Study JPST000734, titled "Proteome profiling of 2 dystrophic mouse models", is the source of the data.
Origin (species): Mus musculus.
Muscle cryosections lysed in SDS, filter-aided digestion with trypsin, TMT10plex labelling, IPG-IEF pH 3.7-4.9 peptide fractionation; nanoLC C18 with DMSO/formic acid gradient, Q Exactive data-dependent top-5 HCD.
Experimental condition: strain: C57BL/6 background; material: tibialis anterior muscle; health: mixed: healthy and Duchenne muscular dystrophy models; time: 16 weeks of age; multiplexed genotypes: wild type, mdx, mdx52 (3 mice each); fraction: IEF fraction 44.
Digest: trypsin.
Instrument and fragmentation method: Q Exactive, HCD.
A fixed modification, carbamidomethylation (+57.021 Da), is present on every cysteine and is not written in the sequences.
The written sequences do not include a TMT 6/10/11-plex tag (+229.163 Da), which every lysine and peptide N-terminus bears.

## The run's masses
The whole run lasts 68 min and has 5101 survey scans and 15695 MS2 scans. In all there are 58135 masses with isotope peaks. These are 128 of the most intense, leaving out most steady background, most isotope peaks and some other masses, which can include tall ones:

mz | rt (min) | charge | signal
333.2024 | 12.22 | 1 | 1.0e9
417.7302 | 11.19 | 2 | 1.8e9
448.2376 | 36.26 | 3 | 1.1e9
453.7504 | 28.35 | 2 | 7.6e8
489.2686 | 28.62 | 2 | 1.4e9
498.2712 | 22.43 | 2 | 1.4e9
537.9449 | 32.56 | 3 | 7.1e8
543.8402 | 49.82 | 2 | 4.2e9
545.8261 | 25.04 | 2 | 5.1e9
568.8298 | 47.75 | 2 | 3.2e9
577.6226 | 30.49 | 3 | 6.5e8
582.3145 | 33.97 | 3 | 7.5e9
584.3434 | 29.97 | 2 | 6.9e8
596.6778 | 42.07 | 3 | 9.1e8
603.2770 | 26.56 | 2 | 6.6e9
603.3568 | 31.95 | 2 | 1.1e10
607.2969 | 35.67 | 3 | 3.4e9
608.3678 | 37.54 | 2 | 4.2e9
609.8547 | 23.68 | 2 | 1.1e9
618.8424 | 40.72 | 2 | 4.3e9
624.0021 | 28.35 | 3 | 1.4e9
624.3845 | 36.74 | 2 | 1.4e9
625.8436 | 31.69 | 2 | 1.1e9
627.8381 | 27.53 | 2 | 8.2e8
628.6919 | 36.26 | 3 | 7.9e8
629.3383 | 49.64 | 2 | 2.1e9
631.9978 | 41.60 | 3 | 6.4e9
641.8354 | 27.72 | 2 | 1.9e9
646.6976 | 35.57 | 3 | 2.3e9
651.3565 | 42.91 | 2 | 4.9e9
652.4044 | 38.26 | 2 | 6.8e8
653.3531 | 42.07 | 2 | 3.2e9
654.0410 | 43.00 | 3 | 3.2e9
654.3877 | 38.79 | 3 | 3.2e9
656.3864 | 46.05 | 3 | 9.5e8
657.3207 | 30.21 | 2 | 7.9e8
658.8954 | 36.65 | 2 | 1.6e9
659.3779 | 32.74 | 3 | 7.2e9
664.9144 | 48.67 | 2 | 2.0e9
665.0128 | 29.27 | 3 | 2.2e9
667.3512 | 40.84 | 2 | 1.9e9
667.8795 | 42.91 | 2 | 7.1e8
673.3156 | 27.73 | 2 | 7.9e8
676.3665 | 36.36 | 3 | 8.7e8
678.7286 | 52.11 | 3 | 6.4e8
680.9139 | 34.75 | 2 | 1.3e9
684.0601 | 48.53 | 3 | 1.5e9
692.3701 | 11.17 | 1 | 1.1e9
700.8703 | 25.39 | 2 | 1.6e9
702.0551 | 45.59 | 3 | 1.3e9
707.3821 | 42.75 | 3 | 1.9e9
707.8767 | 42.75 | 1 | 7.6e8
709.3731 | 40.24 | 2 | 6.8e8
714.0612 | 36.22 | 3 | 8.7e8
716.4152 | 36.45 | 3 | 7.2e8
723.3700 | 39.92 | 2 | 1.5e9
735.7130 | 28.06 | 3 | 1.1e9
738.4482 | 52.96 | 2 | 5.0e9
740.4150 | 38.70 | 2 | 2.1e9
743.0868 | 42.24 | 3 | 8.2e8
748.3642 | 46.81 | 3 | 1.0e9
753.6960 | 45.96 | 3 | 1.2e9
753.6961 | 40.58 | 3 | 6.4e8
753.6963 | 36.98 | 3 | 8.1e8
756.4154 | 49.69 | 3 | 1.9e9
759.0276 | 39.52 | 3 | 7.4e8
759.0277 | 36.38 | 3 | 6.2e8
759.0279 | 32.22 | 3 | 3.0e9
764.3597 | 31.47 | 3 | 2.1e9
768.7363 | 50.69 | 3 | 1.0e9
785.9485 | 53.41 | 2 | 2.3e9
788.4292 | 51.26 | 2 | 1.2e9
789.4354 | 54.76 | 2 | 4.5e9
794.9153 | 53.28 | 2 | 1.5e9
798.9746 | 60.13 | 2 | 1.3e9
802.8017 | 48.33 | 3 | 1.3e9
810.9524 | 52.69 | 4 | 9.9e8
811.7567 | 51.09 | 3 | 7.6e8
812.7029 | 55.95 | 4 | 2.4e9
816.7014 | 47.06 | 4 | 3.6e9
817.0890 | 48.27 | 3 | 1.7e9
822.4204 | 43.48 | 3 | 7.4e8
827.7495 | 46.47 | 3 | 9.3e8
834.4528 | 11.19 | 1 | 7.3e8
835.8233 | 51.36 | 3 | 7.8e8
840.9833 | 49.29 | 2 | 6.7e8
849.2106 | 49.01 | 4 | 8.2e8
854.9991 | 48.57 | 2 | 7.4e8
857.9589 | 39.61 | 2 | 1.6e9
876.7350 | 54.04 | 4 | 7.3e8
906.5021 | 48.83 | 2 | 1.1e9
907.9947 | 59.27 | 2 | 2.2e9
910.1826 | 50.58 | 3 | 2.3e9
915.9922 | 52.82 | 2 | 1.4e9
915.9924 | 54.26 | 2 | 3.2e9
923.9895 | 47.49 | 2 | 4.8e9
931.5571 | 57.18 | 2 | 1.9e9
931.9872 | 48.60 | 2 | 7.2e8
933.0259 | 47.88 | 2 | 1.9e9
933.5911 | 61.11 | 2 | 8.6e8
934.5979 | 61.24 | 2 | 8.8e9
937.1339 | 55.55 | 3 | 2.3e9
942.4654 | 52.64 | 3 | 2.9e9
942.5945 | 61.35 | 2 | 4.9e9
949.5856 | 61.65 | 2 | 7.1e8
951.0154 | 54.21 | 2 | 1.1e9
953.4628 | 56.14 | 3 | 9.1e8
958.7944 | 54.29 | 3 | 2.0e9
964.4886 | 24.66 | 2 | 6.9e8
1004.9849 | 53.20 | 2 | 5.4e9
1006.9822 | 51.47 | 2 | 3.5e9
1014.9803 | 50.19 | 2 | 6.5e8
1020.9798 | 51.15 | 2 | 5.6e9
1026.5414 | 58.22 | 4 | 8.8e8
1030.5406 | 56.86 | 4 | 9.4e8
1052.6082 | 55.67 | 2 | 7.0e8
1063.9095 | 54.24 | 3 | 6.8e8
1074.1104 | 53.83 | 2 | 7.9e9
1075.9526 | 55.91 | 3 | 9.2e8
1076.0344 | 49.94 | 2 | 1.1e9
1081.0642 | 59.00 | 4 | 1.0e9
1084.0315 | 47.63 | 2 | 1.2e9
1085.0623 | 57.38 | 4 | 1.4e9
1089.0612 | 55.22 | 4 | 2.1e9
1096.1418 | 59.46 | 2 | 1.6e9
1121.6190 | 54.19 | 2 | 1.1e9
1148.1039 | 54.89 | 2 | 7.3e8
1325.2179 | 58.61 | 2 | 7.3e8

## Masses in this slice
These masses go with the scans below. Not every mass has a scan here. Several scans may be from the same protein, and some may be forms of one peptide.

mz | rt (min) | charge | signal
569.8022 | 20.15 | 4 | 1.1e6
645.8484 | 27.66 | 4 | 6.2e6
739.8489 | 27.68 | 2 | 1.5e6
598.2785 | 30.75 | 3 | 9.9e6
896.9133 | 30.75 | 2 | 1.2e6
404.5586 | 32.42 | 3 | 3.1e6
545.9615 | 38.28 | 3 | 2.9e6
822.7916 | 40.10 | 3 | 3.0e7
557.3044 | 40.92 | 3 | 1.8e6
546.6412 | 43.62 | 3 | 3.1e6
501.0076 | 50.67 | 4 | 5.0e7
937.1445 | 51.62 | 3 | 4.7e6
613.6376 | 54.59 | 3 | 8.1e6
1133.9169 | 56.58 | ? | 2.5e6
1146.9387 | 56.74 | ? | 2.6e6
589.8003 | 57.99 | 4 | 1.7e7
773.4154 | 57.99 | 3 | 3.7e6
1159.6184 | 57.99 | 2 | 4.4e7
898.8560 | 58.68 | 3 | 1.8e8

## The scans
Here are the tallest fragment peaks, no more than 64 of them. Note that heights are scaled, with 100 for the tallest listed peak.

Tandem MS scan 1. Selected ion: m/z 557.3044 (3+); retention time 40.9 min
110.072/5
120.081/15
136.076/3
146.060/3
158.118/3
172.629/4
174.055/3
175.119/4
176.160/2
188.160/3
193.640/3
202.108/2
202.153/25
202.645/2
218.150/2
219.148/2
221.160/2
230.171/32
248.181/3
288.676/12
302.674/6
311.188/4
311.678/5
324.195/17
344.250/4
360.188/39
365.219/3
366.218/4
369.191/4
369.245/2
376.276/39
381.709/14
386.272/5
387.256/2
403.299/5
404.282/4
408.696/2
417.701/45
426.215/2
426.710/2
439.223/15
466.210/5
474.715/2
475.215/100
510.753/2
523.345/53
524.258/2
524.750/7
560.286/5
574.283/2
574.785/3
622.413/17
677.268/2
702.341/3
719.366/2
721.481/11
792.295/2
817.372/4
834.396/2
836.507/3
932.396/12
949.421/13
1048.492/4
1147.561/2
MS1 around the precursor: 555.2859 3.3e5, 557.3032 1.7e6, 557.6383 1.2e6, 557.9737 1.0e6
What each peak is: immonium F 120.081, b1 2+ 193.640, whole tag 230.171, b2 2+ 302.674, b3 2+ 360.188, y1 376.276, b1 386.272, b4-H2O 2+ 408.696, b4 2+ 417.701, b5-H2O 2+ 466.210, b5 2+ 475.215, y2 523.345, b6 2+ 524.750, b7 2+ 574.283, y3 622.413, b3-NH3 702.341, b3 719.366, y4 721.481, b4-NH3 817.372, b4 834.396, y5 836.507, b5-NH3 932.396, b5 949.421, b6 1048.492, b7 1147.561
What it could be:
1. RW(+31.99)DDDVVFK (confidence 90%)

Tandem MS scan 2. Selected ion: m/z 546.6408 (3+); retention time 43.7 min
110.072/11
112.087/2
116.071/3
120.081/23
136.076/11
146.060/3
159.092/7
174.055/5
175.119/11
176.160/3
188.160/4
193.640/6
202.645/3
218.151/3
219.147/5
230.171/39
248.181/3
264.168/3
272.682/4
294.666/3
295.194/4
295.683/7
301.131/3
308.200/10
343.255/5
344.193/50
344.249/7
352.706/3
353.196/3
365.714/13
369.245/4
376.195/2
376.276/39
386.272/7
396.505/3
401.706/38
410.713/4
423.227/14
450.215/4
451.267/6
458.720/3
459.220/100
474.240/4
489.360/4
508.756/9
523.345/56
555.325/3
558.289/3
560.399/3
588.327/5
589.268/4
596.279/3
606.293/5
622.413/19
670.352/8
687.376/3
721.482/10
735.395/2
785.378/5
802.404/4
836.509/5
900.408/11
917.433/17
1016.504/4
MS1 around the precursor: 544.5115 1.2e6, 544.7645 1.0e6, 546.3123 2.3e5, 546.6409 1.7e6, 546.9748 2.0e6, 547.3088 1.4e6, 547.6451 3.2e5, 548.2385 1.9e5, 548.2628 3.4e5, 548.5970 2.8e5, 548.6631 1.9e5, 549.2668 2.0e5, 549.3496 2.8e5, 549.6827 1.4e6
Against scan 1, this peptide measures about 31.99 Da lighter. Shared peaks include scan 1's b1, b1 2+, y1, y2, y3, y4 and y5. Moved by the same mass, divided by the ion's charge: scan 1's b3 to 687.376, b3 2+ to 344.193, b4 to 802.404, b4 2+ to 401.706, b5 to 917.433.
What each peak is: immonium R-NH3 112.087, immonium F 120.081, immonium W 159.092, b1 2+ 193.640, whole tag 230.171, b3 2+ 344.193, y1 376.276, b1 386.272, b4 2+ 401.706, b5-H2O 2+ 450.215, b5 2+ 459.220, b6 2+ 508.756, y2 523.345, b2-NH3 555.325, b7 2+ 558.289, y3 622.413, b3-NH3 670.352, b3 687.376, y4 721.482, b4-NH3 785.378, b4 802.404, y5 836.509, b5-NH3 900.408, b5 917.433, b6 1016.504
What it could be:
1. RWDDDVVFK (confidence 99%)

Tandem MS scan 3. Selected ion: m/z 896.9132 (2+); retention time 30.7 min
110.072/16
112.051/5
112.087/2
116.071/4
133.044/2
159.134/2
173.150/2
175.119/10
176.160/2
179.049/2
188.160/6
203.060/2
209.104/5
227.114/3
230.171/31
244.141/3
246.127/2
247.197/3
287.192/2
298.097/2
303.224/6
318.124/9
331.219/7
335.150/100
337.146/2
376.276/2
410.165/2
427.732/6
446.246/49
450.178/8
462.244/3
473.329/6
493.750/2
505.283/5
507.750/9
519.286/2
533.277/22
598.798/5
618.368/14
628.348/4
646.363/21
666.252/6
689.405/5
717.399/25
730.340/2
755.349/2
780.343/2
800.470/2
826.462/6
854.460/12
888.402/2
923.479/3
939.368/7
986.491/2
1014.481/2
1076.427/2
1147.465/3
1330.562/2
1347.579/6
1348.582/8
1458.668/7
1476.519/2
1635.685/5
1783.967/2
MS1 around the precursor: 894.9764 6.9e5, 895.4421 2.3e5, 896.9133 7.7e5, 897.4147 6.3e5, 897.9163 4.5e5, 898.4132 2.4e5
What each peak is: immonium H 110.072, immonium R-NH3 112.087, immonium C(cam) 133.044, y1 175.119, internal-AH 209.104, whole tag 230.171, internal-HC 298.097, a1 303.224, y2-NH3 318.124, b1 331.219, y2 335.150, b6 2+ 427.732, b2 446.246, y3 450.178, a3 505.283, b7 2+ 507.750, b3 533.277, b9-H2O 2+ 598.798, a4 618.368, b4-H2O 628.348, b4 646.363, y5 666.252, a5 689.405, b5 717.399, a6 826.462, b6 854.460, prec-NH3 2+ 888.402, y7 939.368, a7 986.491, b7 1014.481, y8 1076.427, y9 1147.465, y11-NH3 1330.562, y11 1347.579, y11 isotope 1348.582, b11 1458.668
What it could be:
1. TDSLAHCISEDCR (confidence 99%)

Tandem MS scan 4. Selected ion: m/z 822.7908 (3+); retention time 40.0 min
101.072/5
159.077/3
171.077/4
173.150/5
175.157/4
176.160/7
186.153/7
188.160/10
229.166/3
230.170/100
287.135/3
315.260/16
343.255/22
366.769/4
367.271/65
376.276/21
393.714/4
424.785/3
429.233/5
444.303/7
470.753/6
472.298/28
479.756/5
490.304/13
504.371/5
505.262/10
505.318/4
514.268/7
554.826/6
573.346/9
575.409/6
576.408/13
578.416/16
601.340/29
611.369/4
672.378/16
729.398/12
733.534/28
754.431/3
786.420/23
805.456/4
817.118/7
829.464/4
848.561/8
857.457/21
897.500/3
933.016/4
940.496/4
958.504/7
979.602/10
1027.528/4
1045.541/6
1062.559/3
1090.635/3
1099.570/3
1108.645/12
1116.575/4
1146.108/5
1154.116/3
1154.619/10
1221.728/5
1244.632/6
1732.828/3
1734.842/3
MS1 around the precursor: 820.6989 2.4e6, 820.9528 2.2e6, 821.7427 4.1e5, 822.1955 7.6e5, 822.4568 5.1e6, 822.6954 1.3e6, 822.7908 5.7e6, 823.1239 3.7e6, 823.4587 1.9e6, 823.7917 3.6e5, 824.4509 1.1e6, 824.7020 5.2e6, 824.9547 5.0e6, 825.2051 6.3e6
What each peak is: immonium Q 101.072, internal-SA 159.077, whole tag 230.170, internal-SAQ 287.135, a1 315.260, b1 343.255, y2 2+ 367.271, y1 376.276, a2 444.303, b2 472.298, a3 573.346, b3 601.340, b4 672.378, b5 729.398, y2 733.534, b6 786.420, y10 2+ 805.456, prec-NH3 3+ 817.118, a7 829.464, b7 857.457, b8-H2O 940.496, b8 958.504, b9-H2O 1027.528, b9 1045.541, y16 2+ 1062.559, b10 1116.575, b11 1244.632
What it could be:
1. LEEAGGATSAQVEM(+15.99)NKK (confidence 99%)

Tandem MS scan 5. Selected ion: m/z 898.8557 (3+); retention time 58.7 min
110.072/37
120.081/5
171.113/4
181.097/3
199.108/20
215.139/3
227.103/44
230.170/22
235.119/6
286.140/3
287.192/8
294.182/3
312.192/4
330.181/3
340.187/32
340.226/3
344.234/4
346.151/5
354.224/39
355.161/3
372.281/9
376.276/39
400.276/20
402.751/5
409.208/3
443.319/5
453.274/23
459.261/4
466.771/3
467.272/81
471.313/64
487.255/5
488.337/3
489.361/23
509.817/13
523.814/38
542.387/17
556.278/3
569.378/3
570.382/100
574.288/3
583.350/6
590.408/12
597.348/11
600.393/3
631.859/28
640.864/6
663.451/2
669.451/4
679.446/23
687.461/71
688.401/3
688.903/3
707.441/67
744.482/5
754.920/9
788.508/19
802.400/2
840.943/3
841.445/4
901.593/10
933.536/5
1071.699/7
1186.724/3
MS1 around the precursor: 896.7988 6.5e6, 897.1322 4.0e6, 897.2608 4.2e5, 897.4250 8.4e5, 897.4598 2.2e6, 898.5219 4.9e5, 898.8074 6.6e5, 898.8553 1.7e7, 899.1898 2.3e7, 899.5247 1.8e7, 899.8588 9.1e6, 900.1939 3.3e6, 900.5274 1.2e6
What each peak is: immonium H 110.072, immonium F 120.081, internal-AV 171.113, internal-TP-H2O 181.097, internal-TP 199.108, internal-LT 215.139, internal-PE 227.103, whole tag 230.170, internal-HP 235.119, internal-N(+0.98)GL 286.140, b1 287.192, internal-LTP-H2O 294.182, internal-LTP 312.192, internal-PEL 340.187, y4 2+ 344.234, b5 2+ 354.224, a2 372.281, y1 376.276, b2 400.276, b6 2+ 402.751, a3 443.319, b7 2+ 467.272, b3 471.313, internal-PELF 487.255, y2 489.361, b8 2+ 523.814, a4 542.387, b4 570.382, internal-PELFS 574.288, y3 590.408, b9 2+ 597.348, b10-H2O 2+ 631.859, b10 2+ 640.864, y4-H2O 669.451, a5 679.446, y4 687.461, b11-H2O 2+ 688.401, b11-H2O 2+ isotope 688.903, b5 707.441, b12 2+ 754.920, y5 788.508, b14 2+ 840.943, b14 2+ isotope 841.445, y6 901.593, b7 933.536, y8 1071.699, y9 1186.724
What it could be:
1. GIAVHPELFSIDN(+0.98)GLLTPTLK (confidence 99%)

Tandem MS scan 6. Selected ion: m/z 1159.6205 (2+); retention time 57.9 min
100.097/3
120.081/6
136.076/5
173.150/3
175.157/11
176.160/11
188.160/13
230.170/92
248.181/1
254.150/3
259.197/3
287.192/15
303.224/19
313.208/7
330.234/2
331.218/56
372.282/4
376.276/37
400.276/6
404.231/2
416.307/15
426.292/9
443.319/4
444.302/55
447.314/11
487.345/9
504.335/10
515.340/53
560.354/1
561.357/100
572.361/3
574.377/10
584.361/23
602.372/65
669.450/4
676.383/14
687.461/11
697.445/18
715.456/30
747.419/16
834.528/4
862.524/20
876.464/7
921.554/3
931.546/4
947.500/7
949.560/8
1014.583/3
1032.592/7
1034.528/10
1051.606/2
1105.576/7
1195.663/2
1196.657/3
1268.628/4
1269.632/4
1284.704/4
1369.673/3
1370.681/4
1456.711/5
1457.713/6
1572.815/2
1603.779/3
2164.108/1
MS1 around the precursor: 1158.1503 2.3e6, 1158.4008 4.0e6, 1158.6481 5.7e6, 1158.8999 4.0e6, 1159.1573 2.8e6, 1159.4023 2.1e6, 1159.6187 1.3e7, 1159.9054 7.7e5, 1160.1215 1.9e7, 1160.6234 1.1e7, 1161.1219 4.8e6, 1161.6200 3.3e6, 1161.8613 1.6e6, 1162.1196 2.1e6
What each peak is: immonium F 120.081, immonium Y 136.076, whole tag 230.170, a1 303.224, b1 331.218, y1 376.276, a2 416.307, b2-H2O 426.292, b2 444.302, y2 447.314, a3 487.345, y3 504.335, b3 515.340, y4 561.357, a4 574.377, b4-H2O 584.361, b4 602.372, y5 676.383, a5 687.461, b5-H2O 697.445, b5 715.456, y6 747.419, a6 834.528, b6 862.524, y7 876.464, b7-H2O 931.546, y8 947.500, b7 949.560, b8-H2O 1032.592, y9 1034.528, y10 1105.576, b9-H2O 1195.663, b9-H2O isotope 1196.657, y11 1268.628, y11 isotope 1269.632, b10 1284.704, y12 1369.673, y12 isotope 1370.681, y13 1456.711, y13 isotope 1457.713, y14 1603.779
What it could be:
1. TLASLFSTYASAEADGGAK (confidence 99%)

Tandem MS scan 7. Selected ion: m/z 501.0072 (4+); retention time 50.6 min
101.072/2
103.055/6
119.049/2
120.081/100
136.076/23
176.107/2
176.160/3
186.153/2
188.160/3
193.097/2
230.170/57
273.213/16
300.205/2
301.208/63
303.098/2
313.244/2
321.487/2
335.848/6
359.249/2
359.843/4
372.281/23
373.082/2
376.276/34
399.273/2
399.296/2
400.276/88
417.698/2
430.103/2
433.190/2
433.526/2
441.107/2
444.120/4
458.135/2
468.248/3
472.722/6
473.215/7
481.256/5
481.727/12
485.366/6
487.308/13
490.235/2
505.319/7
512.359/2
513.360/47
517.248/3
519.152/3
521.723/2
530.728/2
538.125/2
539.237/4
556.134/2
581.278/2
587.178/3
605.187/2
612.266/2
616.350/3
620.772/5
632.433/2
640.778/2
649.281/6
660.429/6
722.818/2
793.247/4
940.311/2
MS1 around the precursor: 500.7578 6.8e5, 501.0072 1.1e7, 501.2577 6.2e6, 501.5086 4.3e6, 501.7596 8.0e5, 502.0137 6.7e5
What each peak is: immonium Q 101.072, immonium F 120.081, immonium Y 136.076, whole tag 230.170, a1 273.213, b1 301.208, y1-NH3 359.249, a2 372.281, y1 376.276, b2 400.276, y4 2+ 417.698, y5-H2O 2+ 472.722, y5-NH3 2+ 473.215, y5 2+ 481.727, a3 485.366, b3 513.360, y6-NH3 2+ 530.728, y6 2+ 539.237, internal-QYQE(+37.95) 587.178, y7 2+ 620.772, a4 632.433, b4 660.429
What it could be:
1. AVLFTYDQYQEK, carrying a calcium ion in place of two protons (+37.947 Da) at an undetermined site (confidence 90%)

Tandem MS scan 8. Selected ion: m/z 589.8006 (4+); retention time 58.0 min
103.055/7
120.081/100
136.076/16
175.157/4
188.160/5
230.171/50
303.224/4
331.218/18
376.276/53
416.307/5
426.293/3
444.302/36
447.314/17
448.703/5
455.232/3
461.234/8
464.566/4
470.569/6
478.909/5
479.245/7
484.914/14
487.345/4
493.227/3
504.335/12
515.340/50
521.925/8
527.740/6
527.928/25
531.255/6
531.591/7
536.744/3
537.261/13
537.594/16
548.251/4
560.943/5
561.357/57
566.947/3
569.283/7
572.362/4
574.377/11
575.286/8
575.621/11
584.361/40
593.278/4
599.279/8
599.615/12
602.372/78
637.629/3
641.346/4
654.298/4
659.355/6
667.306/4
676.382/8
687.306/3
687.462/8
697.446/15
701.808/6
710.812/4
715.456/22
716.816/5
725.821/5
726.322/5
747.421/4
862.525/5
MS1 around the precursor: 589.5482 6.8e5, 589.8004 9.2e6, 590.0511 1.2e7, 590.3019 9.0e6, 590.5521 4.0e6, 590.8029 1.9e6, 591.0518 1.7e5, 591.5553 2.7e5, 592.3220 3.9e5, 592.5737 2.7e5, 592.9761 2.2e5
Compared with scan 6, this peptide measures about 37.95 Da heavier. Shared peaks include that scan's b5, b6, y1, y2, y3, y4, y5 and y6.
What each peak is: immonium F 120.081, immonium Y 136.076, whole tag 230.171, a1 303.224, b1 331.218, y1 376.276, a2 416.307, b2-H2O 426.293, b2 444.302, y2 447.314, y7-H2O 2+ 448.703, a3 487.345, y8 2+ 493.227, y3 504.335, b3 515.340, y9-H2O 2+ 527.740, y9 2+ 536.744, y4 561.357, a4 574.377, b4-H2O 584.361, b4 602.372, y5-NH3 659.355, y5 676.382, a5 687.462, b5-H2O 697.446, b5 715.456, y6 747.421, b6 862.525
What it could be:
1. TLASLFSTYASAEADGGAK with a calcium ion in place of two protons (+37.947 Da) (unlocalised) (confidence 90%)

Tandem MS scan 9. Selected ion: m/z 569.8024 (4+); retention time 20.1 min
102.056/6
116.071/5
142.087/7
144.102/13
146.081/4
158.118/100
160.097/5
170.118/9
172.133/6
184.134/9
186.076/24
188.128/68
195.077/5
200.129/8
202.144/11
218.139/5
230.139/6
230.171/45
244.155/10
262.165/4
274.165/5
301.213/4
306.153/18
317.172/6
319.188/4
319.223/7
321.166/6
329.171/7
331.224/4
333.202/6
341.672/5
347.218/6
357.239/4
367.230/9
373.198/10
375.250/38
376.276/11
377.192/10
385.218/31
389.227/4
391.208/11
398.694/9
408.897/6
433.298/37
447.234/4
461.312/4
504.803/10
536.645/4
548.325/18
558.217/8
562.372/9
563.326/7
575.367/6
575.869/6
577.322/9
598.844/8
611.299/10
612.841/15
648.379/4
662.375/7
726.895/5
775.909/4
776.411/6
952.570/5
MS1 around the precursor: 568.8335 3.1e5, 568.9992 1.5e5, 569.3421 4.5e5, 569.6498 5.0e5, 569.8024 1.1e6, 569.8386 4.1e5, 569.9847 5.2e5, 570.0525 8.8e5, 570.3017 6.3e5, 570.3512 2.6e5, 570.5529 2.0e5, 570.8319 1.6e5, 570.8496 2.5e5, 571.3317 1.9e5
What each peak is: immonium E 102.056, whole tag 230.171, b3 2+ 306.153, b4 2+ 341.672, b1 367.230, y1 376.276, b6 3+ 385.218, b5 2+ 398.694, b7 3+ 408.897, y2 433.298, y3 548.325, b6 2+ 577.322, b3 611.299, b7 2+ 612.841, b8 2+ 662.375, b9 2+ 726.895
What it could be:
1. HEDANKAVEEM(+15.99)N(+0.98)GK (confidence 90%)

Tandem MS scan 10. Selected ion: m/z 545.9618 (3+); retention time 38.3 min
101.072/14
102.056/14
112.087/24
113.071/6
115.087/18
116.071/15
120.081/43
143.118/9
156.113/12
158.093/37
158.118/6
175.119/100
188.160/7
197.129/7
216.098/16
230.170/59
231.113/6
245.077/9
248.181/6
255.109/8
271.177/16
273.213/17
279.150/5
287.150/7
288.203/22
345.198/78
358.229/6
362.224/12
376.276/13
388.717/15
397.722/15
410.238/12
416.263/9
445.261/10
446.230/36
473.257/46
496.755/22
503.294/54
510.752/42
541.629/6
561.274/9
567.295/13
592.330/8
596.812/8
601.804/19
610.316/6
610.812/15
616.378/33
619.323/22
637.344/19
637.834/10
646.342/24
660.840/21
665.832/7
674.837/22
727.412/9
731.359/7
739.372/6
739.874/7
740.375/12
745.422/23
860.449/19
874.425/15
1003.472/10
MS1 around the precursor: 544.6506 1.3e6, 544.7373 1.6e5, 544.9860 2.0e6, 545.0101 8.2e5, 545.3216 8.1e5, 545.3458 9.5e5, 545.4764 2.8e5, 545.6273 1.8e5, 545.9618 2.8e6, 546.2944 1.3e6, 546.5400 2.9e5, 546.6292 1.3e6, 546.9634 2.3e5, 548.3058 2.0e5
What each peak is: immonium Q 101.072, immonium E 102.056, immonium R-NH3 112.087, immonium F 120.081, y1-NH3 158.093, y1 175.119, internal-SQ 216.098, whole tag 230.170, internal-DE 245.077, y2-NH3 271.177, y2 288.203, b1 345.198, b4 2+ 388.717, y3 416.263, a2 445.261, b5 2+ 446.230, b2 473.257, y4 503.294, b6 2+ 510.752, b7 2+ 567.295, a3 592.330, b8-H2O 2+ 601.804, b8 2+ 610.812, y5 616.378, y10-NH3 2+ 637.834, y10 2+ 646.342, b9-H2O 2+ 665.832, b9 2+ 674.837, y6-H2O 727.412, y6 745.422, y7 860.449, b5-NH3 874.425, b6-NH3 1003.472
What it could be:
1. DQFRDEISQLR (confidence 99%)

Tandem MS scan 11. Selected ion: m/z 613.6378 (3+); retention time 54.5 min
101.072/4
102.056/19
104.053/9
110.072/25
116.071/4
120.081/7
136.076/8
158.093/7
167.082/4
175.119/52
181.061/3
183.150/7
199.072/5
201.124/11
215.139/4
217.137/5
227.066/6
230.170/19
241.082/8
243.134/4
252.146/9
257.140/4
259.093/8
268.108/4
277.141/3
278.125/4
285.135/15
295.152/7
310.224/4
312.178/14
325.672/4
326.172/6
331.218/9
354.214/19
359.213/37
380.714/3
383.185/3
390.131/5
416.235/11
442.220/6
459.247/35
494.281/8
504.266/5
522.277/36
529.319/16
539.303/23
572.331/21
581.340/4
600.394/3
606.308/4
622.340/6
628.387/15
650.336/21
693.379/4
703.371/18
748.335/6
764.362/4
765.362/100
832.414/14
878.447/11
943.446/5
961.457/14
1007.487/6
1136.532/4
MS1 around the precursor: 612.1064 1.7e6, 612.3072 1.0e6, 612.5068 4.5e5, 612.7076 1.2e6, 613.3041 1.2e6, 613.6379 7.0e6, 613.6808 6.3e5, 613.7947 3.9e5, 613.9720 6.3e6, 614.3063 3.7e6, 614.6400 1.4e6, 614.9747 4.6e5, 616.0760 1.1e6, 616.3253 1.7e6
What each peak is: immonium Q 101.072, immonium E 102.056, immonium M 104.053, immonium H 110.072, immonium F 120.081, immonium Y 136.076, y1-NH3 158.093, y1 175.119, internal-IE-CO 215.139, whole tag 230.170, internal-EE-H2O 241.082, internal-IE 243.134, internal-FH-CO 257.140, internal-EE 259.093, internal-FH 285.135, y2-NH3 295.152, y2 312.178, a1 331.218, b1 359.213, internal-EEM 390.131, y3-NH3 442.220, y3 459.247, a2 494.281, b2-H2O 504.266, b2 522.277, y4 572.331, a3 622.340, b3 650.336, y5 703.371, b4-NH3 748.335, b4 765.362, y6 832.414, b5 878.447, y7-H2O 943.446, y7 961.457, b6 1007.487, b7 1136.532
What it could be:
1. EYQDIEEMIFHR (confidence 99%)

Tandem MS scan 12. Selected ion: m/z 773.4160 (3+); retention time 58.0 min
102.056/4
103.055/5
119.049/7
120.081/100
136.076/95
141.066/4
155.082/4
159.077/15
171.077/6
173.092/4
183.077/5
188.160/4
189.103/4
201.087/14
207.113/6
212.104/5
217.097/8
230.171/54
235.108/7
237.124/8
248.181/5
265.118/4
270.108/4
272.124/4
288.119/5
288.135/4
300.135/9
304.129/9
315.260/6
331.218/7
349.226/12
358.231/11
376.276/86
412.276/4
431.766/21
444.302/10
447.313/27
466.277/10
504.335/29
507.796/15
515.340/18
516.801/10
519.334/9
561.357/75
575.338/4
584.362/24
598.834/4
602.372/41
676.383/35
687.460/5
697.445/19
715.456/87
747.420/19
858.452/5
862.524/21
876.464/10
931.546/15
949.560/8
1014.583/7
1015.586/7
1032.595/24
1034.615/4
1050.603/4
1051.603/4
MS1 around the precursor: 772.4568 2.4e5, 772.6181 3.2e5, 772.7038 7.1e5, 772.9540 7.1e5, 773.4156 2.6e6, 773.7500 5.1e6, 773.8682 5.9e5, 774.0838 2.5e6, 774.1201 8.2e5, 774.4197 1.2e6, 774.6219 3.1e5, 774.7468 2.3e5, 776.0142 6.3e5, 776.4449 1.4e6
Same neutral mass as scan 6, at another charge and at about the same time. The peaks in common include that scan's b7, y1, y2, y3, y4, y5, y6 and y7.
What each peak is: immonium E 102.056, immonium F 120.081, immonium Y 136.076, internal-AS-H2O 141.066, internal-AS 159.077, internal-AE-CO 173.092, internal-AE-H2O 183.077, internal-AE 201.087, internal-FS-CO 207.113, internal-FS-H2O 217.097, whole tag 230.171, internal-FS 235.108, internal-TY-CO 237.124, internal-TY 265.118, internal-SAE-H2O 270.108, internal-AEA 272.124, internal-SAE 288.119, b1 331.218, y1 376.276, b2 444.302, y2 447.313, y3 504.335, b3 515.340, y4 561.357, b4-H2O 584.362, b4 602.372, y5 676.383, a5 687.460, b5-H2O 697.445, b5 715.456, y6 747.420, y7-H2O 858.452, b6 862.524, y7 876.464, b7-H2O 931.546, b7 949.560, b8-H2O 1032.595, b8 1050.603, b8 isotope 1051.603
What it could be:
1. TLASLFSTYASAEADGGAK (confidence 99%)

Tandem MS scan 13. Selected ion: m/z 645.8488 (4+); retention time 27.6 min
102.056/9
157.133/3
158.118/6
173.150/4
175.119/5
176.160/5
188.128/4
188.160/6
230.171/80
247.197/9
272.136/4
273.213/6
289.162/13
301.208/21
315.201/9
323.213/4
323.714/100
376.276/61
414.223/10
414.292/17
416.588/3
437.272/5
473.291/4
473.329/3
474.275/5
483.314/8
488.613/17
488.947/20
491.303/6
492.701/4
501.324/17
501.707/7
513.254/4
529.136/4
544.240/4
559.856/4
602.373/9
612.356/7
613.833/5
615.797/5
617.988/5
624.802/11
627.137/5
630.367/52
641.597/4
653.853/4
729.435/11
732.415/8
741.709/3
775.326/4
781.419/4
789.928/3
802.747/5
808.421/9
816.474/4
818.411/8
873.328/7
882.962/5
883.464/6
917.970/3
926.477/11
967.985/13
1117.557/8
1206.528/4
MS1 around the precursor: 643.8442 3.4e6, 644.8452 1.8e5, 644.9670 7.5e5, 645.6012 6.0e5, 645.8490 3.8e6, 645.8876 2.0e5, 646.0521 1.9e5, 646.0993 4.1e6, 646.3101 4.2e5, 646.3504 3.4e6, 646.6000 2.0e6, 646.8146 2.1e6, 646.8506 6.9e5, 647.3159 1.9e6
What each peak is: immonium E 102.056, whole tag 230.171, a1 273.213, b1 301.208, y3-NH3 2+ 315.201, y3 2+ 323.714, y1 376.276, b2 414.292, y6 3+ 416.588, internal-KD 473.291, a3 473.329, b3-H2O 483.314, y8 3+ 488.613, y8 3+ isotope 488.947, b3 501.324, y5 2+ 559.856, a4 602.373, b4-H2O 612.356, y12 3+ 617.988, b4 630.367, prec-NH3 4+ 641.597, b5 729.435, y8 2+ 732.415, y9-NH3 2+ 781.419, y9 2+ 789.928, b6 816.474, y11 2+ 882.962, y11 2+ isotope 883.464, y12-NH3 2+ 917.970, y12 2+ 926.477, b14 2+ 967.985, b9 1117.557
What it could be:
1. ALSEVSGEDSEEKDNRK (confidence 99%)

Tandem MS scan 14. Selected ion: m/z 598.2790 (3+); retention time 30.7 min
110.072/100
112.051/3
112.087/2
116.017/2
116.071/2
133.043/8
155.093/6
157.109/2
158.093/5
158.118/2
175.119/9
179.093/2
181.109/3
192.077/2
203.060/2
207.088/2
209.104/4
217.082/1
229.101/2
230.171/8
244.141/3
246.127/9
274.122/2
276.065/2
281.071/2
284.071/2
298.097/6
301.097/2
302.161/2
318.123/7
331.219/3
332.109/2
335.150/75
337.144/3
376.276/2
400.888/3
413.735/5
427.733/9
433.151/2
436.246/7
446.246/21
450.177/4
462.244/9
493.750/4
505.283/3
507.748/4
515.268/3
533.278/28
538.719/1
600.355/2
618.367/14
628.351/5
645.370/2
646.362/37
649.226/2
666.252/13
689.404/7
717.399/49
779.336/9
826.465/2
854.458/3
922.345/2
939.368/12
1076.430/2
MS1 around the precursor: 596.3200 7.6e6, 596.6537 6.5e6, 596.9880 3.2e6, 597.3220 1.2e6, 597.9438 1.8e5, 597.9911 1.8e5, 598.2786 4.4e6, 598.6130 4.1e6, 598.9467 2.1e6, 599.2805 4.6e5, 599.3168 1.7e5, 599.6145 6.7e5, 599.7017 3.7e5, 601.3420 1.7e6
Same neutral mass as scan 3, in a different charge state and at about the same time. Recurring here: scan 3's b6 2+, b7 2+, y1, y2, y3, y5, y7 and y8.
What each peak is: immonium H 110.072, immonium R-NH3 112.087, immonium C(cam) 133.043, y1-H2O 157.109, y1-NH3 158.093, y1 175.119, internal-AH-CO 181.109, internal-AH 209.104, y3-NH3 2+ 217.082, whole tag 230.171, internal-CI-CO 246.127, internal-CI 274.122, internal-DC 276.065, internal-HC 298.097, y2-NH3 318.123, b1 331.219, internal-SED 332.109, y2 335.150, b6 2+ 427.733, y3-NH3 433.151, b2 446.246, y3 450.177, a3 505.283, b7 2+ 507.748, b3-H2O 515.268, b3 533.278, y8 2+ 538.719, a4 618.367, b4-H2O 628.351, b4 646.362, y5-NH3 649.226, y5 666.252, a5 689.404, b5 717.399, y6 779.336, a6 826.465, b6 854.458, y7-NH3 922.345, y7 939.368, y8 1076.430
What it could be:
1. TDSLAHCISEDCR (confidence 99%)

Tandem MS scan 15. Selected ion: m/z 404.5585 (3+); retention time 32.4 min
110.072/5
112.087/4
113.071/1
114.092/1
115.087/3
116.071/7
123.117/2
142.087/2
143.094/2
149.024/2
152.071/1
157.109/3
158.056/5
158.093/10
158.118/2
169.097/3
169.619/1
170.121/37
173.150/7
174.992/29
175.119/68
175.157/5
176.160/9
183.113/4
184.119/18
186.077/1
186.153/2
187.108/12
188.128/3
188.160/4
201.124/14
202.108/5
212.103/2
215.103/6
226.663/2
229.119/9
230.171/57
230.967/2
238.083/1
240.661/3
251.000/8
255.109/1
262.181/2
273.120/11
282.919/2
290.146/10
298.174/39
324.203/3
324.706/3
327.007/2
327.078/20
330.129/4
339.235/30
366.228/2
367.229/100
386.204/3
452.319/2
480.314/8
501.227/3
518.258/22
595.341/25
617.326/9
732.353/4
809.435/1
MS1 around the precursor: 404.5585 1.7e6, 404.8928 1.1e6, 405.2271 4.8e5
What each peak is: immonium H 110.072, immonium R-NH3 112.087, y1-H2O 157.109, y1-NH3 158.093, y1 175.119, b1 2+ 184.119, internal-DV-CO 187.108, internal-LD-CO 201.124, internal-DV 215.103, internal-LD 229.119, whole tag 230.171, b2 2+ 240.661, y2-NH3 273.120, y2 290.146, b3 2+ 298.174, internal-DVD 330.129, a1 339.235, b1 367.229, y3-NH3 386.204, a2 452.319, b2 480.314, y4-NH3 501.227, y4 518.258, b3 595.341, y5 617.326, y6 732.353, b5 809.435
What it could be:
1. HLDVDLDR (confidence 99%)

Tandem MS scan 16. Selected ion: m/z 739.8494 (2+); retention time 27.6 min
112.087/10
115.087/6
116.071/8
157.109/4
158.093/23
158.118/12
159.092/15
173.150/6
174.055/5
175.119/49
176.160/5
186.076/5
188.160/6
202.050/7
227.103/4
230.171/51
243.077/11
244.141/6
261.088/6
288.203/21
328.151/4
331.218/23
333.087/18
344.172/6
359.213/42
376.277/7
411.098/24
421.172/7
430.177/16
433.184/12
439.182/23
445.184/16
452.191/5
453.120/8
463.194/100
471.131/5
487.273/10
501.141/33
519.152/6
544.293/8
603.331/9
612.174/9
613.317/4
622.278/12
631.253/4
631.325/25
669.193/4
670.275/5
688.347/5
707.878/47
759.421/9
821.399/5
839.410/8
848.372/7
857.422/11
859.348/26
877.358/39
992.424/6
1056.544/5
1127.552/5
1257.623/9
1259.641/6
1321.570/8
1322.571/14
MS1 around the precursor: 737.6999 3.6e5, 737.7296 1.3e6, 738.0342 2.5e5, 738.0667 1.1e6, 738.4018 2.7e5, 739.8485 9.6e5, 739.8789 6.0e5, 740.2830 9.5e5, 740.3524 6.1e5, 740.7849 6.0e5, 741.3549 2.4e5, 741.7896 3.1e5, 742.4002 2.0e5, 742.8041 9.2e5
What each peak is: immonium R-NH3 112.087, y1-H2O 157.109, y1-NH3 158.093, immonium W 159.092, y1 175.119, whole tag 230.171, internal-PET 328.151, a1 331.218, y2-NH3 344.172, b1 359.213, b2 487.273, b3 544.293, a4 603.331, b4-H2O 613.317, y4 622.278, b4 631.325, b6-H2O 839.410, y6 848.372, b6 857.422, y8 992.424
What it could be:
1. EQGSPETCWR (confidence 99%)

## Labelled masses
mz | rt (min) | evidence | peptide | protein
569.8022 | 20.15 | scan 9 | HEDANKAVEEM(+15.99)N(+0.98)GK | Pabpc4
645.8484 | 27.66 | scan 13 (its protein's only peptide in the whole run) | ALSEVSGEDSEEKDNRK | Lrrc8c (rests on one peptide)
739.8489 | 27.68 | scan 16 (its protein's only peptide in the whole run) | EQGSPETCWR | Stab1 (rests on one peptide)
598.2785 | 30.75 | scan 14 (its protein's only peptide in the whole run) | TDSLAHCISEDCR | Oard1 (rests on one peptide)
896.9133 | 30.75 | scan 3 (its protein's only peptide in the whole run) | TDSLAHCISEDCR | Oard1 (rests on one peptide)
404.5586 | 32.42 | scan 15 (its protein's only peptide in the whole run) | HLDVDLDR | Arfgef2 (rests on one peptide)
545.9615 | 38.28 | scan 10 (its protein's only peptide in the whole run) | DQFRDEISQLR | Fv1 (rests on one peptide)
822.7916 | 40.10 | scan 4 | LEEAGGATSAQVEM(+15.99)NKK | Myh8
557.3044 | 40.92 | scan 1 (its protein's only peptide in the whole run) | RW(+31.99)DDDVVFK | Cwc15 (rests on one peptide)
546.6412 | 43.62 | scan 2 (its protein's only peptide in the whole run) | RWDDDVVFK | Cwc15 (rests on one peptide)
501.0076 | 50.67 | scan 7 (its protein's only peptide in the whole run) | AVLFTYDQYQEK + a calcium ion in place of two protons (+37.947 Da) (site open) | Adipoq (rests on one peptide)
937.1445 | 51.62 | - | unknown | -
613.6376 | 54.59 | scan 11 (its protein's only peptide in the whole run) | EYQDIEEMIFHR | Aoc3 (rests on one peptide)
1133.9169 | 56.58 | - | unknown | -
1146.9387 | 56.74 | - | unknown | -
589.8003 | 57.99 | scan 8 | TLASLFSTYASAEADGGAK, carrying a calcium ion in place of two protons (+37.947 Da) at an undetermined site | Myh8
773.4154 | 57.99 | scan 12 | TLASLFSTYASAEADGGAK | Myh8
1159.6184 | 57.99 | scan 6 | TLASLFSTYASAEADGGAK | Myh8
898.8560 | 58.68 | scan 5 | GIAVHPELFSIDN(+0.98)GLLTPTLK | Acsl1

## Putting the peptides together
- Scans 4, 6, 8 and 12: 2 peptides of Myosin-8 (Myh8, P13542). These scans cover residues 619-637 and 1153-1169 of its 1937 residues.